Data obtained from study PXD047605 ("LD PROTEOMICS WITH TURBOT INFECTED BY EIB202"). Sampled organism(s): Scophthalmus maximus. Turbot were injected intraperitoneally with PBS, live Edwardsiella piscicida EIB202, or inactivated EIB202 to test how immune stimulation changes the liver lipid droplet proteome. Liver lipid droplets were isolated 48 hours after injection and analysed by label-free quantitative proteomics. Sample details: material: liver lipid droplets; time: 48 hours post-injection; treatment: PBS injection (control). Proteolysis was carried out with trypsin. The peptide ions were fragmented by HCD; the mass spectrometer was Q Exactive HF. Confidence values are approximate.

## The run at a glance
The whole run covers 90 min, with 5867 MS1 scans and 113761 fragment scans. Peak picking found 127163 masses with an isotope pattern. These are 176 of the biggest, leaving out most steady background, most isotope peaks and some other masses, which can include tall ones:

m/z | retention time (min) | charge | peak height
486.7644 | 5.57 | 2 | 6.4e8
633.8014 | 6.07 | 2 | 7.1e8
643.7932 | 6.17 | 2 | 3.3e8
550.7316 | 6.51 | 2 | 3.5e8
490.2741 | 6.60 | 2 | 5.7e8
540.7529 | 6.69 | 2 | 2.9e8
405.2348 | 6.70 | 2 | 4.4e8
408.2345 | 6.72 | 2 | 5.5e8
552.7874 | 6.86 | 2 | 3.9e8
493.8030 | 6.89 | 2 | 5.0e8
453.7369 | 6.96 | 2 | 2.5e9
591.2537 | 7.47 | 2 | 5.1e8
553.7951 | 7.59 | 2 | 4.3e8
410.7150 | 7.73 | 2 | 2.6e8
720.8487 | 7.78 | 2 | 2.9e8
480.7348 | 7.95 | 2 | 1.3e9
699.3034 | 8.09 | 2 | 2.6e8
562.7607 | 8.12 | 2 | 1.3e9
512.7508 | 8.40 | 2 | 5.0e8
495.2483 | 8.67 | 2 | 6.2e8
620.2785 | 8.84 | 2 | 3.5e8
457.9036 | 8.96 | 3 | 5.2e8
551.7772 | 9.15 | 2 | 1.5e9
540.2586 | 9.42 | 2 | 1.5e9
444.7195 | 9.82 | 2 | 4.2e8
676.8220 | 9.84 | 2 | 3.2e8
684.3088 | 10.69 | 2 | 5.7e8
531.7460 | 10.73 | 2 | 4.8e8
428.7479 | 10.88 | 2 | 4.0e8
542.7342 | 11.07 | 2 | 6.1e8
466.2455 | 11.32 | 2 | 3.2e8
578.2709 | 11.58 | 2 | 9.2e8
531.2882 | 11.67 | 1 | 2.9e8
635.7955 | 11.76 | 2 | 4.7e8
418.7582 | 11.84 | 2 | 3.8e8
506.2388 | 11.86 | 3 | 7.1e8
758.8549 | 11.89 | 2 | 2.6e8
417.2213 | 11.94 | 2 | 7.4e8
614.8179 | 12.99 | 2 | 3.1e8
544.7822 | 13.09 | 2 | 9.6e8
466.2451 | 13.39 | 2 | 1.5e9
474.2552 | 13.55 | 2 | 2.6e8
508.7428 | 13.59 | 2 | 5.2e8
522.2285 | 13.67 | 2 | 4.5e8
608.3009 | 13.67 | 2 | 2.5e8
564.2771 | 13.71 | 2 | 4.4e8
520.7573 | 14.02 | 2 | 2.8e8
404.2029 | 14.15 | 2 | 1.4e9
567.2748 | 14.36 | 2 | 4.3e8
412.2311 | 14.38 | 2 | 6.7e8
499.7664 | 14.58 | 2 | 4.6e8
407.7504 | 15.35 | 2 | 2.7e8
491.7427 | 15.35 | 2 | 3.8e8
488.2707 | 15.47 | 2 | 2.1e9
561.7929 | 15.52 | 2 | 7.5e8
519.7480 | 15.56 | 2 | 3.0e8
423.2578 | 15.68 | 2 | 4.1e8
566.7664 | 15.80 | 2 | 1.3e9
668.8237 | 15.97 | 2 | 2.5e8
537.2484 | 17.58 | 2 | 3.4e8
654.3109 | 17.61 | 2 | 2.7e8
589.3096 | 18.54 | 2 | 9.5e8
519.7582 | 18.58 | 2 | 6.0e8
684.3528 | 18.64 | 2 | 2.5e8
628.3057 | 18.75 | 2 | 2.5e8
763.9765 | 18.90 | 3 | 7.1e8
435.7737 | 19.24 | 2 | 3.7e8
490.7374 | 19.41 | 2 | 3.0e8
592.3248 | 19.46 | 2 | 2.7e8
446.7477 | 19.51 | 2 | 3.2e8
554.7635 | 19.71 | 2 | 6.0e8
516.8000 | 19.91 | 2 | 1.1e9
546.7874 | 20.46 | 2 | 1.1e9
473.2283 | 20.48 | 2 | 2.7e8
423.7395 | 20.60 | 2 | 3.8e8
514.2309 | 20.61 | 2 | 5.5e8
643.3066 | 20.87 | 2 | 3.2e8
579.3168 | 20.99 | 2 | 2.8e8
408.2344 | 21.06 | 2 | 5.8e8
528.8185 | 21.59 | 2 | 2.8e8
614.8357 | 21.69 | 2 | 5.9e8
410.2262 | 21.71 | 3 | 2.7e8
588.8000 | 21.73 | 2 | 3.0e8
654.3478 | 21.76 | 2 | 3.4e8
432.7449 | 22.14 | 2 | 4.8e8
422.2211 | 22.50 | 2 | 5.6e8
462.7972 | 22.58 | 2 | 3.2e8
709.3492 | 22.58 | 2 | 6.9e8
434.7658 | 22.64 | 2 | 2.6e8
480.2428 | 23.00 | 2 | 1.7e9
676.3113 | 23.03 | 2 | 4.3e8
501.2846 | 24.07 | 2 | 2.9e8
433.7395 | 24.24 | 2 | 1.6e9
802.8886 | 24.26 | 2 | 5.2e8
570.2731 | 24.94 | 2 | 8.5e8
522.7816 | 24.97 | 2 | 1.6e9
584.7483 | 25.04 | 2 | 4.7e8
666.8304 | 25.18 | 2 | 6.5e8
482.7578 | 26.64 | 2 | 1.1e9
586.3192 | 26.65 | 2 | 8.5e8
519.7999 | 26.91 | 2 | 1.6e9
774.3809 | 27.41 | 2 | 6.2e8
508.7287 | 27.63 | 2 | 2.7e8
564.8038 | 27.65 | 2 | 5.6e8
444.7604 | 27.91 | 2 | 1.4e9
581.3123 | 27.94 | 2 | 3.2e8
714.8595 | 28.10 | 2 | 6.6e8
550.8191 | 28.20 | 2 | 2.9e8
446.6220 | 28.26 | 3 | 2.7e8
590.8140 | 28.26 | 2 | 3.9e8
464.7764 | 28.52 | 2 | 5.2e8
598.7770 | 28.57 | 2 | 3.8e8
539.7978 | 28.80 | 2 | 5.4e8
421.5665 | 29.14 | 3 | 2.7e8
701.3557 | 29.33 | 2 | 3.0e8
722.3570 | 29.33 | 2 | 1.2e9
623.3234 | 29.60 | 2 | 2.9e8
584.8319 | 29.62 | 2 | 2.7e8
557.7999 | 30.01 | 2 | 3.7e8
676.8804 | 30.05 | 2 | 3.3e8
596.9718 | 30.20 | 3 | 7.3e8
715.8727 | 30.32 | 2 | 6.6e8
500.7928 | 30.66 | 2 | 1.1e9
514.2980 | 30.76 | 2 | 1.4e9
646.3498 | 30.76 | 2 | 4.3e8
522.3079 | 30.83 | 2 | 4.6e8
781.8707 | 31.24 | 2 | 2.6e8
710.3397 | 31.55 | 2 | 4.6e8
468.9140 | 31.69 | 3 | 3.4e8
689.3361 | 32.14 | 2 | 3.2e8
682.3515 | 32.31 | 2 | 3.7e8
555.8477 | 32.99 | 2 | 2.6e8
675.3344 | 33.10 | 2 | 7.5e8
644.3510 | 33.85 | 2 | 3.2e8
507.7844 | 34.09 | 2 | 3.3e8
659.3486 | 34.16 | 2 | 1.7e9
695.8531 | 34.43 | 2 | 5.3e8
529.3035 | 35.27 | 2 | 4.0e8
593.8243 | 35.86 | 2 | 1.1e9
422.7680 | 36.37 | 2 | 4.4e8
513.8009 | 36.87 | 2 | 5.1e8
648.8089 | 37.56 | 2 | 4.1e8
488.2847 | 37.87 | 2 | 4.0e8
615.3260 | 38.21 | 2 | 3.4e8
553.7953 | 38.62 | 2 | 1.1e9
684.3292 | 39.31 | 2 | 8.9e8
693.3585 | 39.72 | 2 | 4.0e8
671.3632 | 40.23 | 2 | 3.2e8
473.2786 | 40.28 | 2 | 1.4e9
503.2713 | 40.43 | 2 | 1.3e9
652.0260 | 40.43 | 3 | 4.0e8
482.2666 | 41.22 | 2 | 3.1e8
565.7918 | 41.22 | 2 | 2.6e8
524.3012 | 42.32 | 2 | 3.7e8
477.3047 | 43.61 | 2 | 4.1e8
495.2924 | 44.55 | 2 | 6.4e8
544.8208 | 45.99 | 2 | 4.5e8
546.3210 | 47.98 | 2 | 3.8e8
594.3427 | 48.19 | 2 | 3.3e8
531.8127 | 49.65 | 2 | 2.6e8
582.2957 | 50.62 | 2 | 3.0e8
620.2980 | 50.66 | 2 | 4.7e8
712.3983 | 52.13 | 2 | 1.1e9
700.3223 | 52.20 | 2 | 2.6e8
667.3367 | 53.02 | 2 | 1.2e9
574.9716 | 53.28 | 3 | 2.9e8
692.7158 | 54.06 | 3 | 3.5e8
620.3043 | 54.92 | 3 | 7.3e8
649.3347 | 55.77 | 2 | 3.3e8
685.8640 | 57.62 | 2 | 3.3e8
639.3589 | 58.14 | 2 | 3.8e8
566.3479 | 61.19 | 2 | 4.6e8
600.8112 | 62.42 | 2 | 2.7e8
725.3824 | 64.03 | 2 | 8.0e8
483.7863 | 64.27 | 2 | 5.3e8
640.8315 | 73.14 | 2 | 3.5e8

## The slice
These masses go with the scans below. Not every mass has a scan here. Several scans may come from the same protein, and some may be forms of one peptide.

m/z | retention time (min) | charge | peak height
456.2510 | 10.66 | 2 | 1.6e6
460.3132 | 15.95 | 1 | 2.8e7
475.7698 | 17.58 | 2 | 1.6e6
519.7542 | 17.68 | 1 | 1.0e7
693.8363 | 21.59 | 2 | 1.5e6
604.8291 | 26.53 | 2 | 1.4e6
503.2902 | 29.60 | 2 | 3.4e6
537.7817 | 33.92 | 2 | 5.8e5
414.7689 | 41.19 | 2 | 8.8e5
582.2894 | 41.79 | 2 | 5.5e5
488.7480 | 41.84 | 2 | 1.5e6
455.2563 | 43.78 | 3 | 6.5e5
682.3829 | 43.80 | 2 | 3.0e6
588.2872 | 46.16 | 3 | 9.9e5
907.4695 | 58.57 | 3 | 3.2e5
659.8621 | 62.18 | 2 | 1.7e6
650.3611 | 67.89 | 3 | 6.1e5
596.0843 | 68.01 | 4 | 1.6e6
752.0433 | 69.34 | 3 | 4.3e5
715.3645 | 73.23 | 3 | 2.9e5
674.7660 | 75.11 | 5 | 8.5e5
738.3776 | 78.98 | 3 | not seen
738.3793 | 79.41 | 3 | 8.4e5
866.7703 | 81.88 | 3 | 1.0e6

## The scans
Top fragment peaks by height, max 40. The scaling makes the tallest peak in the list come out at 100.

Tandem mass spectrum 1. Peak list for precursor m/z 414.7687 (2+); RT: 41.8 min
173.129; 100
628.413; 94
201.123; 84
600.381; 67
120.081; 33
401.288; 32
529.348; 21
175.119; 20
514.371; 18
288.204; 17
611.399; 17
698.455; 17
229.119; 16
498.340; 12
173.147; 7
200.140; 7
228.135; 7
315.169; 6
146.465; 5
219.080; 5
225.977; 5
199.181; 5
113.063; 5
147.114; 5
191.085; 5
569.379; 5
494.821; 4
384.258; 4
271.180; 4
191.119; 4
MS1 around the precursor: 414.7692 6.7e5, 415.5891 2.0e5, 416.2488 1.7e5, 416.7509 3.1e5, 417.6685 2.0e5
Marked peaks:
- a2, 173.13
- y5, 628.41
- b2, 201.12
- y3, 401.29
- y1, 175.12
- y4, 514.37
- y2, 288.20
- internal-LN-CO, 200.14
- internal-LN, 228.14
- b3, 315.17
- y3-NH3, 384.26
- y2-NH3, 271.18
Match: SLNLLIR
Assignment confidence: toss-up, 40%
Other possibilities: SLNLLLR - toss-up, 40%; none of these - long shot, 20%
Protein: Phosphatidylinositol glycan anchor biosynthesis, class T (pigt, A0A8D3B234), if the peptide is right

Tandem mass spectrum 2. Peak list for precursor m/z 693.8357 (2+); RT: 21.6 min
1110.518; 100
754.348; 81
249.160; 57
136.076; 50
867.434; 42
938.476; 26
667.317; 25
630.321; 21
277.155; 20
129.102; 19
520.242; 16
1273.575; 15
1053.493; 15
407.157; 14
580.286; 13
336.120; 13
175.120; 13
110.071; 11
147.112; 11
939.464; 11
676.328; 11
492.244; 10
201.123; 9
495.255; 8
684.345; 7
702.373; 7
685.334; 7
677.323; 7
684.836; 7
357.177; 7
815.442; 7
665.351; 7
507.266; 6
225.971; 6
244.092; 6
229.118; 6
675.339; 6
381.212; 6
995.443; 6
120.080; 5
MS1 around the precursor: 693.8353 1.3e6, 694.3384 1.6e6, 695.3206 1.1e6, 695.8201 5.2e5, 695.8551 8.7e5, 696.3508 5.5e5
Marked peaks:
- y11, 1110.52
- y7, 754.35
- a2, 249.16
- immonium Y, 136.08
- y8, 867.43
- y9, 938.48
- y6, 667.32
- b2, 277.16
- b5, 520.24
- y12, 1273.58
- y10, 1053.49
- internal-YGDA, 407.16
- y5, 580.29
- internal-YGD, 336.12
- y1, 175.12
- a5, 492.24
- internal-LS, 201.12
- precursor-NH3++, 685.33
- precursor-H2O++, 684.84
- internal-GDAL, 357.18
- internal-GDA, 244.09
Match: IYGDALSSGANYR
Assignment confidence: near certain, 99%
Protein: Putative ras-interacting protein 1 (SMAX5B_011792, A0A2U9AXT2)

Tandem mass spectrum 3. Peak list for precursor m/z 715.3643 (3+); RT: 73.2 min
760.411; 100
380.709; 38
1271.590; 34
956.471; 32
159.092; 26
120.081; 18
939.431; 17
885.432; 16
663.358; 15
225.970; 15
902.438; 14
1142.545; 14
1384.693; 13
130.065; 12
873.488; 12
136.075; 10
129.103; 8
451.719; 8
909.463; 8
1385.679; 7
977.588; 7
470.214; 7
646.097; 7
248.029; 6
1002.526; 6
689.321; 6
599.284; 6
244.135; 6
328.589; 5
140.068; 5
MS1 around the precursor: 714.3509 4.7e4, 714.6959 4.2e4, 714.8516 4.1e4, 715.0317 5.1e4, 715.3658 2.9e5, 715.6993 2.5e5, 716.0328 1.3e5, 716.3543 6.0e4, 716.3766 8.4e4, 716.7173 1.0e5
Marked peaks:
- y8, 760.41
- y8++, 380.71
- b10, 1271.59
- b8, 956.47
- immonium W, 159.09
- immonium F, 120.08
- b7, 885.43
- y7, 663.36
- b9, 1142.55
- y9, 873.49
Match: EREDLLEAWEIPGFGGVAR
Assignment confidence: very likely, 90%
Protein: ABC1 atypical kinase-like domain-containing protein (adck2, A0A8D3A298)

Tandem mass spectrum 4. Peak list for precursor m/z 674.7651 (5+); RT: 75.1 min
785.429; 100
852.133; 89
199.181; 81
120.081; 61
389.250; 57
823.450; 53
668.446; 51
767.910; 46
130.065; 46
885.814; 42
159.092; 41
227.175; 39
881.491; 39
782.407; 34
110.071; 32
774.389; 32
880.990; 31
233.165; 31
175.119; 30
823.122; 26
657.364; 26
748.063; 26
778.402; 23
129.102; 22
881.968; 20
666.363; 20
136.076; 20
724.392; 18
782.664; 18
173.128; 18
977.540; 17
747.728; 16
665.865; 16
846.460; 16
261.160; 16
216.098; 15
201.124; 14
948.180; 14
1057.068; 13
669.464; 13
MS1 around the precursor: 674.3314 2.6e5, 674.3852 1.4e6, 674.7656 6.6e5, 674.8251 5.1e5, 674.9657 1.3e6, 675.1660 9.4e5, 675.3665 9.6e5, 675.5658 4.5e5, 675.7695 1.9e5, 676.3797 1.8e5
Marked peaks:
- y20+++, 785.43
- y22+++, 852.13
- a2, 199.18
- y21+++ M+1, 823.45
- y13++, 767.91
- y23+++, 885.81
- immonium W, 159.09
- b2, 227.18
- y15++ M+1, 881.49
- immonium H, 110.07
- y15++, 880.99
- y21+++, 823.12
- y19+++ M+1, 748.06
- y1-H2O, 129.10
- y17+++, 666.36
- immonium Y, 136.08
- y12++, 724.39
- internal-SL-CO, 173.13
- y19+++, 747.73
- internal-QS, 216.10
- internal-SL, 201.12
Match: LIQSSWTSLLEDHVLLSSAQLHHLLTHYK
Assignment confidence: very likely, 90%
Protein: Putative ras-interacting protein 1 (SMAX5B_011792, A0A2U9AXT2)

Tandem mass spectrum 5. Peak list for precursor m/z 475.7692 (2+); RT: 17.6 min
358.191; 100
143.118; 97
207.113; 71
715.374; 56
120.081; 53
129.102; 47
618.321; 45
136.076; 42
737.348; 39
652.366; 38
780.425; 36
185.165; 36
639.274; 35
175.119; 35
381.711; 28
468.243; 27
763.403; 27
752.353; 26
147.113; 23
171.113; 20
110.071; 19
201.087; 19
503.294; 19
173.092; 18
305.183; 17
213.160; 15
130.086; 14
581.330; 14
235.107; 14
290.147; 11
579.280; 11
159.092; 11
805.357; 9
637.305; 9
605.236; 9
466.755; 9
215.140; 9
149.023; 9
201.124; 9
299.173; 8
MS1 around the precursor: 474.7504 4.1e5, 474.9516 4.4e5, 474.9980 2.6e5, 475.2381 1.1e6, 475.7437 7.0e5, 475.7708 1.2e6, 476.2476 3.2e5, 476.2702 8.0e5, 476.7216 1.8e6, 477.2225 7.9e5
Marked peaks:
- a2, 143.12
- y1-H2O, 129.10
- immonium Y, 136.08
- y6, 652.37
- y7, 780.43
- y7-H2O++, 381.71
- y4, 468.24
- y7-NH3, 763.40
- y1, 147.11
- b2, 171.11
- y3, 305.18
- y1-NH3, 130.09
- y5, 581.33
- b3, 299.17
Match: GIQAIYGTK
Assignment confidence: near certain, 99%
Protein: Matrix metalloproteinase-14 (mmp14a, A0A8D3CAC8)

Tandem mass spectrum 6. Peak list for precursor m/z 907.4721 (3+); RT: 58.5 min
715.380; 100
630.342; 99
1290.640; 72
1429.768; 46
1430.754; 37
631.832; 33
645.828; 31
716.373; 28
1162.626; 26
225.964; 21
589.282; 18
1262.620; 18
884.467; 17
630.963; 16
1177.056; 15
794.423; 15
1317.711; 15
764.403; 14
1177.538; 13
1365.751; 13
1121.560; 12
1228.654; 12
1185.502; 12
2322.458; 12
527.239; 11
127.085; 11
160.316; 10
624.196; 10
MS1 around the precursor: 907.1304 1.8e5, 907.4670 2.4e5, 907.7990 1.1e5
Marked peaks: none made
Match: FVSSGIASSALGSGGESSIALPRERER
Assignment confidence: long shot, 20%
Other possibilities: SFPIFLGLC[Carbamidomethyl]APSTTVMSSRLSRHR - long shot, 5%; none of these - likely, 75%

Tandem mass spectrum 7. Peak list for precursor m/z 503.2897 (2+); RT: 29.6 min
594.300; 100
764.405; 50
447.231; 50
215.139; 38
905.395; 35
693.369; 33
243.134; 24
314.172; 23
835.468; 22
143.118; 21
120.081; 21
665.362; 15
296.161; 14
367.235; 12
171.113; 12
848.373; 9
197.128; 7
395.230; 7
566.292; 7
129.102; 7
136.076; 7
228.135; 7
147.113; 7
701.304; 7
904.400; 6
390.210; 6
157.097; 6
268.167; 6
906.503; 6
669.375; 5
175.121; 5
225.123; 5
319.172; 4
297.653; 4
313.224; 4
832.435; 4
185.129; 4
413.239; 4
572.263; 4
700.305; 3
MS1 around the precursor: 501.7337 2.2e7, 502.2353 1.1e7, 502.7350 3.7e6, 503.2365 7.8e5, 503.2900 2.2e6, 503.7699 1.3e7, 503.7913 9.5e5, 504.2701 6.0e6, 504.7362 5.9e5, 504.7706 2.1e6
Marked peaks:
- y7, 835.47
- a2, 143.12
- y5, 665.36
- b2, 171.11
- y4, 566.29
- immonium Y, 136.08
- b3, 228.14
- y8, 906.50
- y1, 175.12
Match: VAGLVEVYR
Assignment confidence: near certain, 99%
Protein: Putative ras-interacting protein 1 (SMAX5B_011792, A0A2U9AXT2)
Probable co-eluting peptide: ELAVFGASGR, charge 2, m/z 503.77; its peaks: b2 243.13, b3 314.17, y3 319.17, y4 390.21, b4 413.24, y5 447.23, y6 594.30, y7 693.37, y8 764.41

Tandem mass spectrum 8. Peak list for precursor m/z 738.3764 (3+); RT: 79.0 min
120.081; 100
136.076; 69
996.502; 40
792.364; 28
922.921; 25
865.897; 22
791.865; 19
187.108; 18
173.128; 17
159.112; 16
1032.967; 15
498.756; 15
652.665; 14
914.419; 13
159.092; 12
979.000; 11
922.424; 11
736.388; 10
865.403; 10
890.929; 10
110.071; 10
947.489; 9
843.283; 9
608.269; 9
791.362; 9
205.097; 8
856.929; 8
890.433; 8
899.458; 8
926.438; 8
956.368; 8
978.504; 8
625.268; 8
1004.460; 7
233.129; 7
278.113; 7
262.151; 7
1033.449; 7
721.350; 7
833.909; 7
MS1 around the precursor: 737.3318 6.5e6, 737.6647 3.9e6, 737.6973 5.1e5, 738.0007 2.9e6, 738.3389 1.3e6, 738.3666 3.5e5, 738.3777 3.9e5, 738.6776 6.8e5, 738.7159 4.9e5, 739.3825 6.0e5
Marked peaks:
- b2, 187.11
- a2, 159.11
- y15+++, 652.67
- immonium W, 159.09
- y15++ M+1, 979.00
- y7, 947.49
- y15++, 978.50
Match: SVAPWEC[Carbamidomethyl]PLLLVDM[Oxidation]WRPK
Assignment confidence: toss-up, 60%
Other possibilities: none of these - toss-up, 40%
Protein: Putative ras-interacting protein 1 (SMAX5B_011792, A0A2U9AXT2), if the peptide is right

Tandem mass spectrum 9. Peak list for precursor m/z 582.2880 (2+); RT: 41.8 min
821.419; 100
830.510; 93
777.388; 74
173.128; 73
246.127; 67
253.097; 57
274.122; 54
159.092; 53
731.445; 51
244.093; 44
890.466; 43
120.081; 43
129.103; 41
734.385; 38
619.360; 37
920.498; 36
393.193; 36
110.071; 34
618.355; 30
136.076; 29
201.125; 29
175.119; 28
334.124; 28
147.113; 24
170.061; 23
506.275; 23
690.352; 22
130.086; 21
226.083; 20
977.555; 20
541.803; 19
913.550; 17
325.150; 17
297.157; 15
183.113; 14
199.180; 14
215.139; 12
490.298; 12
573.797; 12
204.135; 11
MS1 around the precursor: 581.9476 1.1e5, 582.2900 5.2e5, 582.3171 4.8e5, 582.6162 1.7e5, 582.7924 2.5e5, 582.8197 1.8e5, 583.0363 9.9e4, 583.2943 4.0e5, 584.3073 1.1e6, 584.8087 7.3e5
Marked peaks:
- y7, 821.42
- b2, 244.09
- y6, 734.39
- y5, 619.36
- y8, 920.50
- y3, 393.19
- y1, 175.12
- y4, 506.28
- b2-H2O, 226.08
- b3-H2O, 325.15
Match: ENVSDLISMR
Assignment confidence: near certain, 99%
Protein: Uncharacterized protein (F2P81_001122, A0A6A4TRH8)
Probable co-eluting peptide: WM[Oxidation]VIQTLTR, charge 2, m/z 582.32; its peaks: b2 334.12, y4 490.30, y5 618.36, y6 731.45, y7 830.51

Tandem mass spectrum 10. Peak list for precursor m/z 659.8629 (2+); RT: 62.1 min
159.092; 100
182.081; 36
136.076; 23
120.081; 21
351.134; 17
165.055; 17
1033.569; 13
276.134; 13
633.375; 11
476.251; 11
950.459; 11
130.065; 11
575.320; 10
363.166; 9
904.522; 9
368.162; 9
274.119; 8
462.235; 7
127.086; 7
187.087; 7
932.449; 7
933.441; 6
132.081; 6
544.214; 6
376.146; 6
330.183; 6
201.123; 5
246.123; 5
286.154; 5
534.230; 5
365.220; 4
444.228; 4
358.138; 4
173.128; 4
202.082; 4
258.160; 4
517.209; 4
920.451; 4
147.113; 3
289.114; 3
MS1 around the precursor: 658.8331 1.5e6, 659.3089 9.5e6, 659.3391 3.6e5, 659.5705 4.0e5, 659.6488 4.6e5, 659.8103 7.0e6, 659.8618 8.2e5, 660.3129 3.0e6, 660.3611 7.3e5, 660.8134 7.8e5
Marked peaks:
- immonium W, 159.09
- immonium F, 120.08
- y9, 1033.57
- y5, 633.38
- y8, 904.52
- b2, 286.15
- y6-NH3++, 365.22
- a2, 258.16
Match: VWESAIPLTFR
Assignment confidence: very likely, 90%
Protein: Matrix metalloproteinase-14 (mmp14a, A0A8D3CAC8)

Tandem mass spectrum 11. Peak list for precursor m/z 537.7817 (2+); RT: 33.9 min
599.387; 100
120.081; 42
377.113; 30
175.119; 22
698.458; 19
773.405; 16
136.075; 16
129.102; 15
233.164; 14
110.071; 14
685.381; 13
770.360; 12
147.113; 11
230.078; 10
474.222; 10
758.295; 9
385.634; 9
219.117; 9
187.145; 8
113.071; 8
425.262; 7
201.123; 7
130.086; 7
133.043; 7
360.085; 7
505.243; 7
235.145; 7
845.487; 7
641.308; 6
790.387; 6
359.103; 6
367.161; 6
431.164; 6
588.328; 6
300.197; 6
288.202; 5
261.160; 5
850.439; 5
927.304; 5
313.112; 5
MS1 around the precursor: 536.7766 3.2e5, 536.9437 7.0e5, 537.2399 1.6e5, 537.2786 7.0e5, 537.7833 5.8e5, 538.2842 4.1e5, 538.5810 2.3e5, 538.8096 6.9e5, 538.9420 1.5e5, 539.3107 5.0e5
Marked peaks:
- y5, 599.39
- b3, 377.11
- y1, 175.12
- y6, 698.46
- b2, 230.08
- b3-NH3, 360.09
- y7, 845.49
- b3-H2O, 359.10
- y5++, 300.20
- y2, 288.20
- b3-CH4SO, 313.11
Match: DNM[Oxidation]VPTLLR
Assignment confidence: very likely, 90%
Protein: Cell cycle control protein (TMEM30A, A0A2U9CX42)

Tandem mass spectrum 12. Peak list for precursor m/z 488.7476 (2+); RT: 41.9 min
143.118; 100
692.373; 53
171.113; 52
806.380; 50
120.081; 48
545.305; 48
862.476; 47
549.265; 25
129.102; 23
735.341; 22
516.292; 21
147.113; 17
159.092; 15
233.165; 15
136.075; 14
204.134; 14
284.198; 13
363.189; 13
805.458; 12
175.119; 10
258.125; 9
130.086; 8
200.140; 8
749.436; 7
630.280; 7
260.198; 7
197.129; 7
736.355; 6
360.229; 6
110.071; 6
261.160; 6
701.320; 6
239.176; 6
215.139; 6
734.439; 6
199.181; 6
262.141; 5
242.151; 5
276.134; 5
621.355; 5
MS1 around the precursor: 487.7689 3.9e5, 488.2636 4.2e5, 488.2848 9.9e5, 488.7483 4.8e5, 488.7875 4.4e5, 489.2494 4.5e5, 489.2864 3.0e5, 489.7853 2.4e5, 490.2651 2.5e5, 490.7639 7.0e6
Marked peaks:
- a2, 143.12
- b2, 171.11
- y6, 806.38
- y4, 549.27
- y1-H2O, 129.10
- y5, 735.34
- y1, 147.11
- immonium W, 159.09
- y3, 363.19
- internal-AW, 258.13
- y1-NH3, 130.09
- y2, 262.14
- b3, 242.15
Match: GIAWWTDK
Assignment confidence: near certain, 99%
Protein: Cell cycle control protein (TMEM30A, A0A2U9CX42)

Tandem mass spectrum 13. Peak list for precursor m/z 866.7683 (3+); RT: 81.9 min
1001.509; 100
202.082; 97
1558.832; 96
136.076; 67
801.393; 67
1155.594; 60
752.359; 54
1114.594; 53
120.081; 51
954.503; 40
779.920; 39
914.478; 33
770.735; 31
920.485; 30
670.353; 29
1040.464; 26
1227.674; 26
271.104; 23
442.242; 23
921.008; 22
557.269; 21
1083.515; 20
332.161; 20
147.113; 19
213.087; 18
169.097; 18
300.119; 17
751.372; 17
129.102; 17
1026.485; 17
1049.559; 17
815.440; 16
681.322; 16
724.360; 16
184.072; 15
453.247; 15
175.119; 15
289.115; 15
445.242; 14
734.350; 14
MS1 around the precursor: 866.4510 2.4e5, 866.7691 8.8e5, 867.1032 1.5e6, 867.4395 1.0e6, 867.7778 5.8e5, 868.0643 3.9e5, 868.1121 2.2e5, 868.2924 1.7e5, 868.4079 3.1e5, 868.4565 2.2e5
Marked peaks:
- y9, 1001.51
- b2, 202.08
- y14, 1558.83
- immonium Y, 136.08
- y7, 801.39
- y23++, 1155.59
- y10, 1114.59
- y14++, 779.92
- y8, 914.48
- y23+++, 770.74
- y6, 670.35
- b12, 1040.46
- y11, 1227.67
- b3-H2O, 271.10
- y4, 442.24
- y5, 557.27
- internal-PAY, 332.16
- y1, 147.11
- internal-PD, 213.09
- internal-AP, 169.10
- internal-SPD, 300.12
- y1-H2O, 129.10
- y21++, 1049.56
- y15++, 815.44
- b2-H2O, 184.07
- b3, 289.12
- internal-PAYL, 445.24
Match: NSSPDSGGGPLAPAYLLSIMIDHASK
Assignment confidence: near certain, 99%
Protein: Putative ras-interacting protein 1 (SMAX5B_011792, A0A2U9AXT2)

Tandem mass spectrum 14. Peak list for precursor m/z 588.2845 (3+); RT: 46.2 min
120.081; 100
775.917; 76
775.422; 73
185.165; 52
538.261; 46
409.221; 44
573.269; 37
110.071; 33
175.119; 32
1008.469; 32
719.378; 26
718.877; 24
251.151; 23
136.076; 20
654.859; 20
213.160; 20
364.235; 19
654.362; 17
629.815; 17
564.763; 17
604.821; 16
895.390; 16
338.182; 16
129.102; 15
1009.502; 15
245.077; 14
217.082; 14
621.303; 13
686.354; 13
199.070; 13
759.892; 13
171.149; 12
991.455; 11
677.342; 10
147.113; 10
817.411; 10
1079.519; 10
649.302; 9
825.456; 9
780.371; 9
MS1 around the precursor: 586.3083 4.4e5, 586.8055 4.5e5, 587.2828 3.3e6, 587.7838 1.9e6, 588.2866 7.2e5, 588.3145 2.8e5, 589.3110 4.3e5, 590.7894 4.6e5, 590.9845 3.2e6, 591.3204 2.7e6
Marked peaks:
- immonium F, 120.08
- y4, 538.26
- y3, 409.22
- y9++, 573.27
- immonium H, 110.07
- y1, 175.12
- y8, 1008.47
- internal-LH, 251.15
- immonium Y, 136.08
- internal-LLH, 364.24
- y10++, 629.82
- y9-NH3++, 564.76
- y7, 895.39
- y2, 338.18
- b2, 245.08
- a2, 217.08
- y10-NH3++, 621.30
- y11++, 686.35
- y12++, 759.89
- y8-NH3, 991.46
- y11-H2O++, 677.34
- y13++, 817.41
- b9-H2O, 1079.52
- y5-NH3, 649.30
- y6, 780.37
Match: EDFLLHLDNQEAYR
Assignment confidence: near certain, 99%
Protein: Uncharacterized protein (F2P81_001122, A0A6A4TRH8)

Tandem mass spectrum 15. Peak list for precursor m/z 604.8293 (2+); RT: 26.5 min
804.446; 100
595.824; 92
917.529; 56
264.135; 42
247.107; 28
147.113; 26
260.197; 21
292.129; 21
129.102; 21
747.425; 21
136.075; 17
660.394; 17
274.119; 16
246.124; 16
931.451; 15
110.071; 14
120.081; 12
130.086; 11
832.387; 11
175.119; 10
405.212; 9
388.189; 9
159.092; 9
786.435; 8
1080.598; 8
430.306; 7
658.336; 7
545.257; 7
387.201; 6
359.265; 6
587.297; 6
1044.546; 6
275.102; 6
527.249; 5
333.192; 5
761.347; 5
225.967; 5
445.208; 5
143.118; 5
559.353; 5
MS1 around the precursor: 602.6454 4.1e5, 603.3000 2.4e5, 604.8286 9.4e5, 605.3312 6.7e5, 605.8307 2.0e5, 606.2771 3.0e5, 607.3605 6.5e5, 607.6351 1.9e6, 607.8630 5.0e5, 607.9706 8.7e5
Marked peaks:
- y8, 804.45
- precursor-H2O++, 595.82
- y9, 917.53
- a2, 264.14
- y1, 147.11
- y2, 260.20
- b2, 292.13
- y1-H2O, 129.10
- y7, 747.43
- immonium Y, 136.08
- y6, 660.39
- b2-H2O, 274.12
- b9-H2O, 931.45
- y1-NH3, 130.09
- b8-H2O, 832.39
- b3, 405.21
- b3-NH3, 388.19
- y8-H2O, 786.44
- y10, 1080.60
- y4, 430.31
- b3-H2O, 387.20
- y3, 359.27
- b10-H2O, 1044.55
- b2-NH3, 275.10
- b7-H2O, 761.35
- b4-NH3, 445.21
Match: QYLGSTEAVLK
Assignment confidence: near certain, 99%
Protein: Putative ras-interacting protein 1 (SMAX5B_011792, A0A2U9AXT2)

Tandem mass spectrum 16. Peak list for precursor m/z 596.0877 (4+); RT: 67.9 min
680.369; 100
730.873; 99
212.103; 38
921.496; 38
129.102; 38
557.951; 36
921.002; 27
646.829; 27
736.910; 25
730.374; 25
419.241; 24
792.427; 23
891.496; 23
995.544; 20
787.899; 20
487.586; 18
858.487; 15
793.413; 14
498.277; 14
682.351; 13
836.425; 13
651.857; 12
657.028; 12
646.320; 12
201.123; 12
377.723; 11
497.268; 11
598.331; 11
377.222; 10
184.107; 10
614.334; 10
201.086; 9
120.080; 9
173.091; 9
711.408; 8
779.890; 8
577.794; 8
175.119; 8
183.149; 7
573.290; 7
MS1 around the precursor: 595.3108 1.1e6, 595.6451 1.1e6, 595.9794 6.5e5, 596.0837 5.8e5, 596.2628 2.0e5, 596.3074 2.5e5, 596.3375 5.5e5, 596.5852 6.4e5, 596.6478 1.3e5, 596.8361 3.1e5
Marked peaks:
- y11++, 680.37
- y16++ M+1, 921.50
- y16++, 921.00
- y12++, 736.91
- b8-H2O, 792.43
- b9-H2O, 891.50
- y7, 995.54
- y6, 858.49
- b8-NH3, 793.41
- y7++, 498.28
- y10++, 651.86
- y17+++, 657.03
- y4, 598.33
- y16+++, 614.33
- b2, 201.09
- immonium F, 120.08
- a2, 173.09
- y5, 711.41
- y1, 175.12
Match: EAVLKPGDVIGLGHHFLFLYR
Assignment confidence: very likely, 90%
Protein: Putative ras-interacting protein 1 (SMAX5B_011792, A0A2U9AXT2)

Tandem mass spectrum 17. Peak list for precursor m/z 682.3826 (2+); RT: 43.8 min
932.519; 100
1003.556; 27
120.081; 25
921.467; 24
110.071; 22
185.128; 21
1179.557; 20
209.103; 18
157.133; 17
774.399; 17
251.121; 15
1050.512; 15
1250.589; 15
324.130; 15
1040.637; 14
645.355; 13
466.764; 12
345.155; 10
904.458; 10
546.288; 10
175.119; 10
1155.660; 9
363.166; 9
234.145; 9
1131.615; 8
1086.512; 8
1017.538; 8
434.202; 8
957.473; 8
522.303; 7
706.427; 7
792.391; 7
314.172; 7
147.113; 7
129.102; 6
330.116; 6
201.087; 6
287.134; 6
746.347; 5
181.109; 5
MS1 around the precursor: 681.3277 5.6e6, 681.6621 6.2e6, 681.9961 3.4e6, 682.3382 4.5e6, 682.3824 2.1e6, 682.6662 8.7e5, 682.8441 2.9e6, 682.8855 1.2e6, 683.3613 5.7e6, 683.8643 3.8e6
Marked peaks:
- immonium H, 110.07
- b2, 209.10
- b3, 324.13
- y9, 1040.64
- b8, 904.46
- y10, 1155.66
- y2, 234.15
- b9, 1017.54
- y1, 147.11
- y1-H2O, 129.10
- a2, 181.11
Match: HADPLLQEIISK
Assignment confidence: near certain, 99%
Protein: Putative ras-interacting protein 1 (SMAX5B_011792, A0A2U9AXT2)
Probable co-eluting peptide: IAEEFEVELER, charge 2, m/z 682.34; its peaks: y1 175.12, b2 185.13, b3 314.17, y4 546.29, y5 645.36, y6 774.40, y7 921.47, y8 1050.51, y9 1179.56, y10 1250.59

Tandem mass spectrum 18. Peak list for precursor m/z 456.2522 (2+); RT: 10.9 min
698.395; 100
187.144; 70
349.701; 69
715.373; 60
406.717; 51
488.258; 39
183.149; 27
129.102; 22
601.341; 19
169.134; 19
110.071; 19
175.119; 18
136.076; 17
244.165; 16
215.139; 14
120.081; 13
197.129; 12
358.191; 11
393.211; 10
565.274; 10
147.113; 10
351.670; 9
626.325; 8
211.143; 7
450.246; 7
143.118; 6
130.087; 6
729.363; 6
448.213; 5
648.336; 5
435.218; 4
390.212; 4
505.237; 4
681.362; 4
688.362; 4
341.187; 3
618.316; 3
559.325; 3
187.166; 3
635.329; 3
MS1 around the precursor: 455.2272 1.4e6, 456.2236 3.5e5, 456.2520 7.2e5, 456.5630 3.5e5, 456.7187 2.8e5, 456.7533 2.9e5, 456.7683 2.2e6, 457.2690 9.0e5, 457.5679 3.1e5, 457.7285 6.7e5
Marked peaks:
- y6, 715.37
- y7++, 406.72
- a2, 169.13
- y1, 175.12
- b2, 197.13
- y6++, 358.19
- y3, 390.21
- y4, 505.24
- y5, 618.32
Match: VPPLDQSR
Assignment confidence: near certain, 99%
Protein: Uncharacterized protein (F2P81_001122, A0A6A4TRH8)

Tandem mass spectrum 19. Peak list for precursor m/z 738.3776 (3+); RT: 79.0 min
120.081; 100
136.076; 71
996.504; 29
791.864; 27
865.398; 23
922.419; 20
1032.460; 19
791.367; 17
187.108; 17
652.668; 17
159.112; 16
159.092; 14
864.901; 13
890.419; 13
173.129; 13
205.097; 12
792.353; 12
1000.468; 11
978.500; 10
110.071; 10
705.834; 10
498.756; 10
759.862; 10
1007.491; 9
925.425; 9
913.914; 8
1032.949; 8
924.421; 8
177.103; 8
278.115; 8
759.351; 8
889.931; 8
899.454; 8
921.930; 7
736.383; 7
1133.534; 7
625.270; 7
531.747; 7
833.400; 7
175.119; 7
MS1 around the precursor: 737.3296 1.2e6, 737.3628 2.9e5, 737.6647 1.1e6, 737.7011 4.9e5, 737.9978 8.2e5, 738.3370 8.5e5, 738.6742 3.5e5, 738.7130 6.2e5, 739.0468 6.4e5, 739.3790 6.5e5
Marked peaks:
- b2, 187.11
- y15+++, 652.67
- a2, 159.11
- immonium W, 159.09
- y15++, 978.50
Match: SVAPWEC[Carbamidomethyl]PLLLVDM[Oxidation]WRPK
Assignment confidence: toss-up, 60%
Other possibilities: none of these - toss-up, 40%
Protein: Putative ras-interacting protein 1 (SMAX5B_011792, A0A2U9AXT2), if the peptide is right

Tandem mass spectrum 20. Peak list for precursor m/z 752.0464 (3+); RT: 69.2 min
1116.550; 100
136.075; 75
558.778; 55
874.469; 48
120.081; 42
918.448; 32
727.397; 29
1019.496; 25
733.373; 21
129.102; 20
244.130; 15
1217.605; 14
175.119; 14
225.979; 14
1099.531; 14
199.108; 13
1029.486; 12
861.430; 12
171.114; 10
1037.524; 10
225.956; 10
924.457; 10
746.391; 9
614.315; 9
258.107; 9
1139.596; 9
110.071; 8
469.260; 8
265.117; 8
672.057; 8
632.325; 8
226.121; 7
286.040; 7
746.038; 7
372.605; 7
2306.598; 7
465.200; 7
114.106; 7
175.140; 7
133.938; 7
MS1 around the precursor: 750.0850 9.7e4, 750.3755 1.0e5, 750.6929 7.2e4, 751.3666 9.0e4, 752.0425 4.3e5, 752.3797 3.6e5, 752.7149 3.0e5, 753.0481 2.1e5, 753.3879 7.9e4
Marked peaks:
- y9, 1116.55
- immonium Y, 136.08
- y9++, 558.78
- b8, 874.47
- immonium F, 120.08
- y7, 918.45
- b7, 727.40
- y8, 1019.50
- y5, 733.37
- b2, 244.13
- y10, 1217.61
- y1, 175.12
- y9-NH3, 1099.53
- internal-TP, 199.11
- y6, 861.43
- internal-TP-CO, 171.11
- b9, 1037.52
- b6, 614.32
- internal-DAA, 258.11
- y3, 469.26
- internal-YT, 265.12
- y4, 632.33
- b2-H2O, 226.12
- precursor-H2O+++, 746.04
Match: DKLDAALFYTPTGQTYFFR
Assignment confidence: near certain, 99%
Protein: Matrix metalloproteinase-14 (mmp14a, A0A8D3CAC8)

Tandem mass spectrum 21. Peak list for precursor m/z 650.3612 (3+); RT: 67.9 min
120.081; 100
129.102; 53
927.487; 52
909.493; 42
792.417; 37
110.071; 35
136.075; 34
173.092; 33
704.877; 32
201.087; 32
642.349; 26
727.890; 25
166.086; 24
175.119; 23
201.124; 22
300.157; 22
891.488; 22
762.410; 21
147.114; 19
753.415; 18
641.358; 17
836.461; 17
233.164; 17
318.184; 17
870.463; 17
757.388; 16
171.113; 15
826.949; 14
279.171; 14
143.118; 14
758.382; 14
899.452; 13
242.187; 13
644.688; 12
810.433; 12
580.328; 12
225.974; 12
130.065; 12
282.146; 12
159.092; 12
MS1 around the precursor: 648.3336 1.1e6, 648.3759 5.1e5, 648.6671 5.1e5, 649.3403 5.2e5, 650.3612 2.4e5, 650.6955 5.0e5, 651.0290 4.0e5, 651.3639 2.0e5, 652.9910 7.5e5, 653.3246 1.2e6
Marked peaks:
- immonium F, 120.08
- y8, 927.49
- b9, 909.49
- b8-H2O, 792.42
- immonium H, 110.07
- a2, 173.09
- y13++, 704.88
- b2, 201.09
- y1, 166.09
- b3, 300.16
- b9-H2O, 891.49
- b15++, 762.41
- b15-H2O++, 753.42
- y7, 870.46
- y6, 757.39
- internal-AV, 171.11
- b16-H2O++, 826.95
- y2, 279.17
- internal-AV-CO, 143.12
- internal-LK, 242.19
- precursor-NH3+++, 644.69
- b8, 810.43
- b3-H2O, 282.15
Match: EAVLKPGDVIGLGHHFLF
Assignment confidence: near certain, 99%
Protein: Putative ras-interacting protein 1 (SMAX5B_011792, A0A2U9AXT2)

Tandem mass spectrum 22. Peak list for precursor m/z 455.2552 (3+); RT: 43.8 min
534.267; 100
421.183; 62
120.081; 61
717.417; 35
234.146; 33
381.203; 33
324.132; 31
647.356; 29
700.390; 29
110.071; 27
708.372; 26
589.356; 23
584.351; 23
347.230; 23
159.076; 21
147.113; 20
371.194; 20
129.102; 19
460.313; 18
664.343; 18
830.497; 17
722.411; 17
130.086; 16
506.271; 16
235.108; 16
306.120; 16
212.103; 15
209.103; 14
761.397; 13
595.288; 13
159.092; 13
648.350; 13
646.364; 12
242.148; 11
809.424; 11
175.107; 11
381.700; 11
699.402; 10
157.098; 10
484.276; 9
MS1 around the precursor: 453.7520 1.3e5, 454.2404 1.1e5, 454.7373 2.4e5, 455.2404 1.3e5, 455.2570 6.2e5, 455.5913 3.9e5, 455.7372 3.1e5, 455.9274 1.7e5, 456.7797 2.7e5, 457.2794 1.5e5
The same neutral mass as scan 17, in a different charge state and at about the same time. Recurring here: that scan's b2, b3, y1 and y2.
Marked peaks:
- b5, 534.27
- b4, 421.18
- y6, 717.42
- y2, 234.15
- b3, 324.13
- b6, 647.36
- y6-NH3, 700.39
- immonium H, 110.07
- y5, 589.36
- y3, 347.23
- y1, 147.11
- internal-LQE, 371.19
- y1-H2O, 129.10
- y4, 460.31
- y7, 830.50
- y1-NH3, 130.09
- a5, 506.27
- b3-H2O, 306.12
- b2, 209.10
- internal-LQ, 242.15
- y6-H2O, 699.40
- internal-LLQE, 484.28
Match: HADPLLQEIISK
Assignment confidence: very likely, 90%
Protein: Putative ras-interacting protein 1 (SMAX5B_011792, A0A2U9AXT2)

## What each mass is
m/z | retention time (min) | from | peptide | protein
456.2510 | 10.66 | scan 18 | VPPLDQSR | Uncharacterized protein (A0A6A4TRH8)
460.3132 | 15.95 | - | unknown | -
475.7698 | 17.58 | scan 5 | GIQAIYGTK | mmp14a
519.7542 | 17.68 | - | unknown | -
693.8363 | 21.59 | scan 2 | IYGDALSSGANYR | Putative ras-interacting protein 1 (A0A2U9AXT2)
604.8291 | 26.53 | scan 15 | QYLGSTEAVLK | Putative ras-interacting protein 1 (A0A2U9AXT2)
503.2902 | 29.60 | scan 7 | VAGLVEVYR | Putative ras-interacting protein 1 (A0A2U9AXT2)
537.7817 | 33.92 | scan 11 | DNM[Oxidation]VPTLLR | TMEM30A
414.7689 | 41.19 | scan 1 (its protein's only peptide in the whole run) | SLNLLIR (only a guess) | pigt, if the peptide is right (rests on one peptide)
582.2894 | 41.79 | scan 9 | ENVSDLISMR | Uncharacterized protein (A0A6A4TRH8)
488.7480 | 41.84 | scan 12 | GIAWWTDK | TMEM30A
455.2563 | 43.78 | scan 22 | HADPLLQEIISK | Putative ras-interacting protein 1 (A0A2U9AXT2)
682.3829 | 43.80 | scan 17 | HADPLLQEIISK | Putative ras-interacting protein 1 (A0A2U9AXT2)
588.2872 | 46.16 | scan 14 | EDFLLHLDNQEAYR | Uncharacterized protein (A0A6A4TRH8)
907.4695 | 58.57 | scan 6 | FVSSGIASSALGSGGESSIALPRERER (only a guess) | -
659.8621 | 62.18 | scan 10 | VWESAIPLTFR | mmp14a
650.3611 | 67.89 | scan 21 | EAVLKPGDVIGLGHHFLF | Putative ras-interacting protein 1 (A0A2U9AXT2)
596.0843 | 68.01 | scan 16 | EAVLKPGDVIGLGHHFLFLYR | Putative ras-interacting protein 1 (A0A2U9AXT2)
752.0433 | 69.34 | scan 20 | DKLDAALFYTPTGQTYFFR | mmp14a
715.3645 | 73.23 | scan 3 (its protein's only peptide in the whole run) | EREDLLEAWEIPGFGGVAR | adck2 (rests on one peptide)
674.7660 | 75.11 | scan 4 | LIQSSWTSLLEDHVLLSSAQLHHLLTHYK | Putative ras-interacting protein 1 (A0A2U9AXT2)
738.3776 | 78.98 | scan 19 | SVAPWEC[Carbamidomethyl]PLLLVDM[Oxidation]WRPK (uncertain) | Putative ras-interacting protein 1 (A0A2U9AXT2), if the peptide is right
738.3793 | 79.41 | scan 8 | SVAPWEC[Carbamidomethyl]PLLLVDM[Oxidation]WRPK (uncertain) | Putative ras-interacting protein 1 (A0A2U9AXT2), if the peptide is right
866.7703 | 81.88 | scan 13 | NSSPDSGGGPLAPAYLLSIMIDHASK | Putative ras-interacting protein 1 (A0A2U9AXT2)

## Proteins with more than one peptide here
- Scans 2, 4, 7, 13, 15, 16, 17, 21 and 22: 8 peptides of Putative ras-interacting protein 1 (SMAX5B_011792, A0A2U9AXT2). These scans cover residues 151-163, 507-527, 565-575, 580-617, 795-803 and 894-922 of its 1791 residues. Scans 8 and 19 may belong here too.
- Scans 5, 10 and 20: 3 peptides of Matrix metalloproteinase-14 (mmp14a, A0A8D3CAC8). These scans cover residues 142-152, 270-278 and 399-417 of its 565 residues.
- Scans 9, 14 and 18: 3 peptides of Uncharacterized protein (F2P81_001122, A0A6A4TRH8). These scans cover residues 442-451, 559-572 and 668-675 of its 697 residues.
- Scans 11 and 12: 2 peptides of Cell cycle control protein (TMEM30A, A0A2U9CX42). These scans cover residues 209-216 and 286-294 of its 367 residues.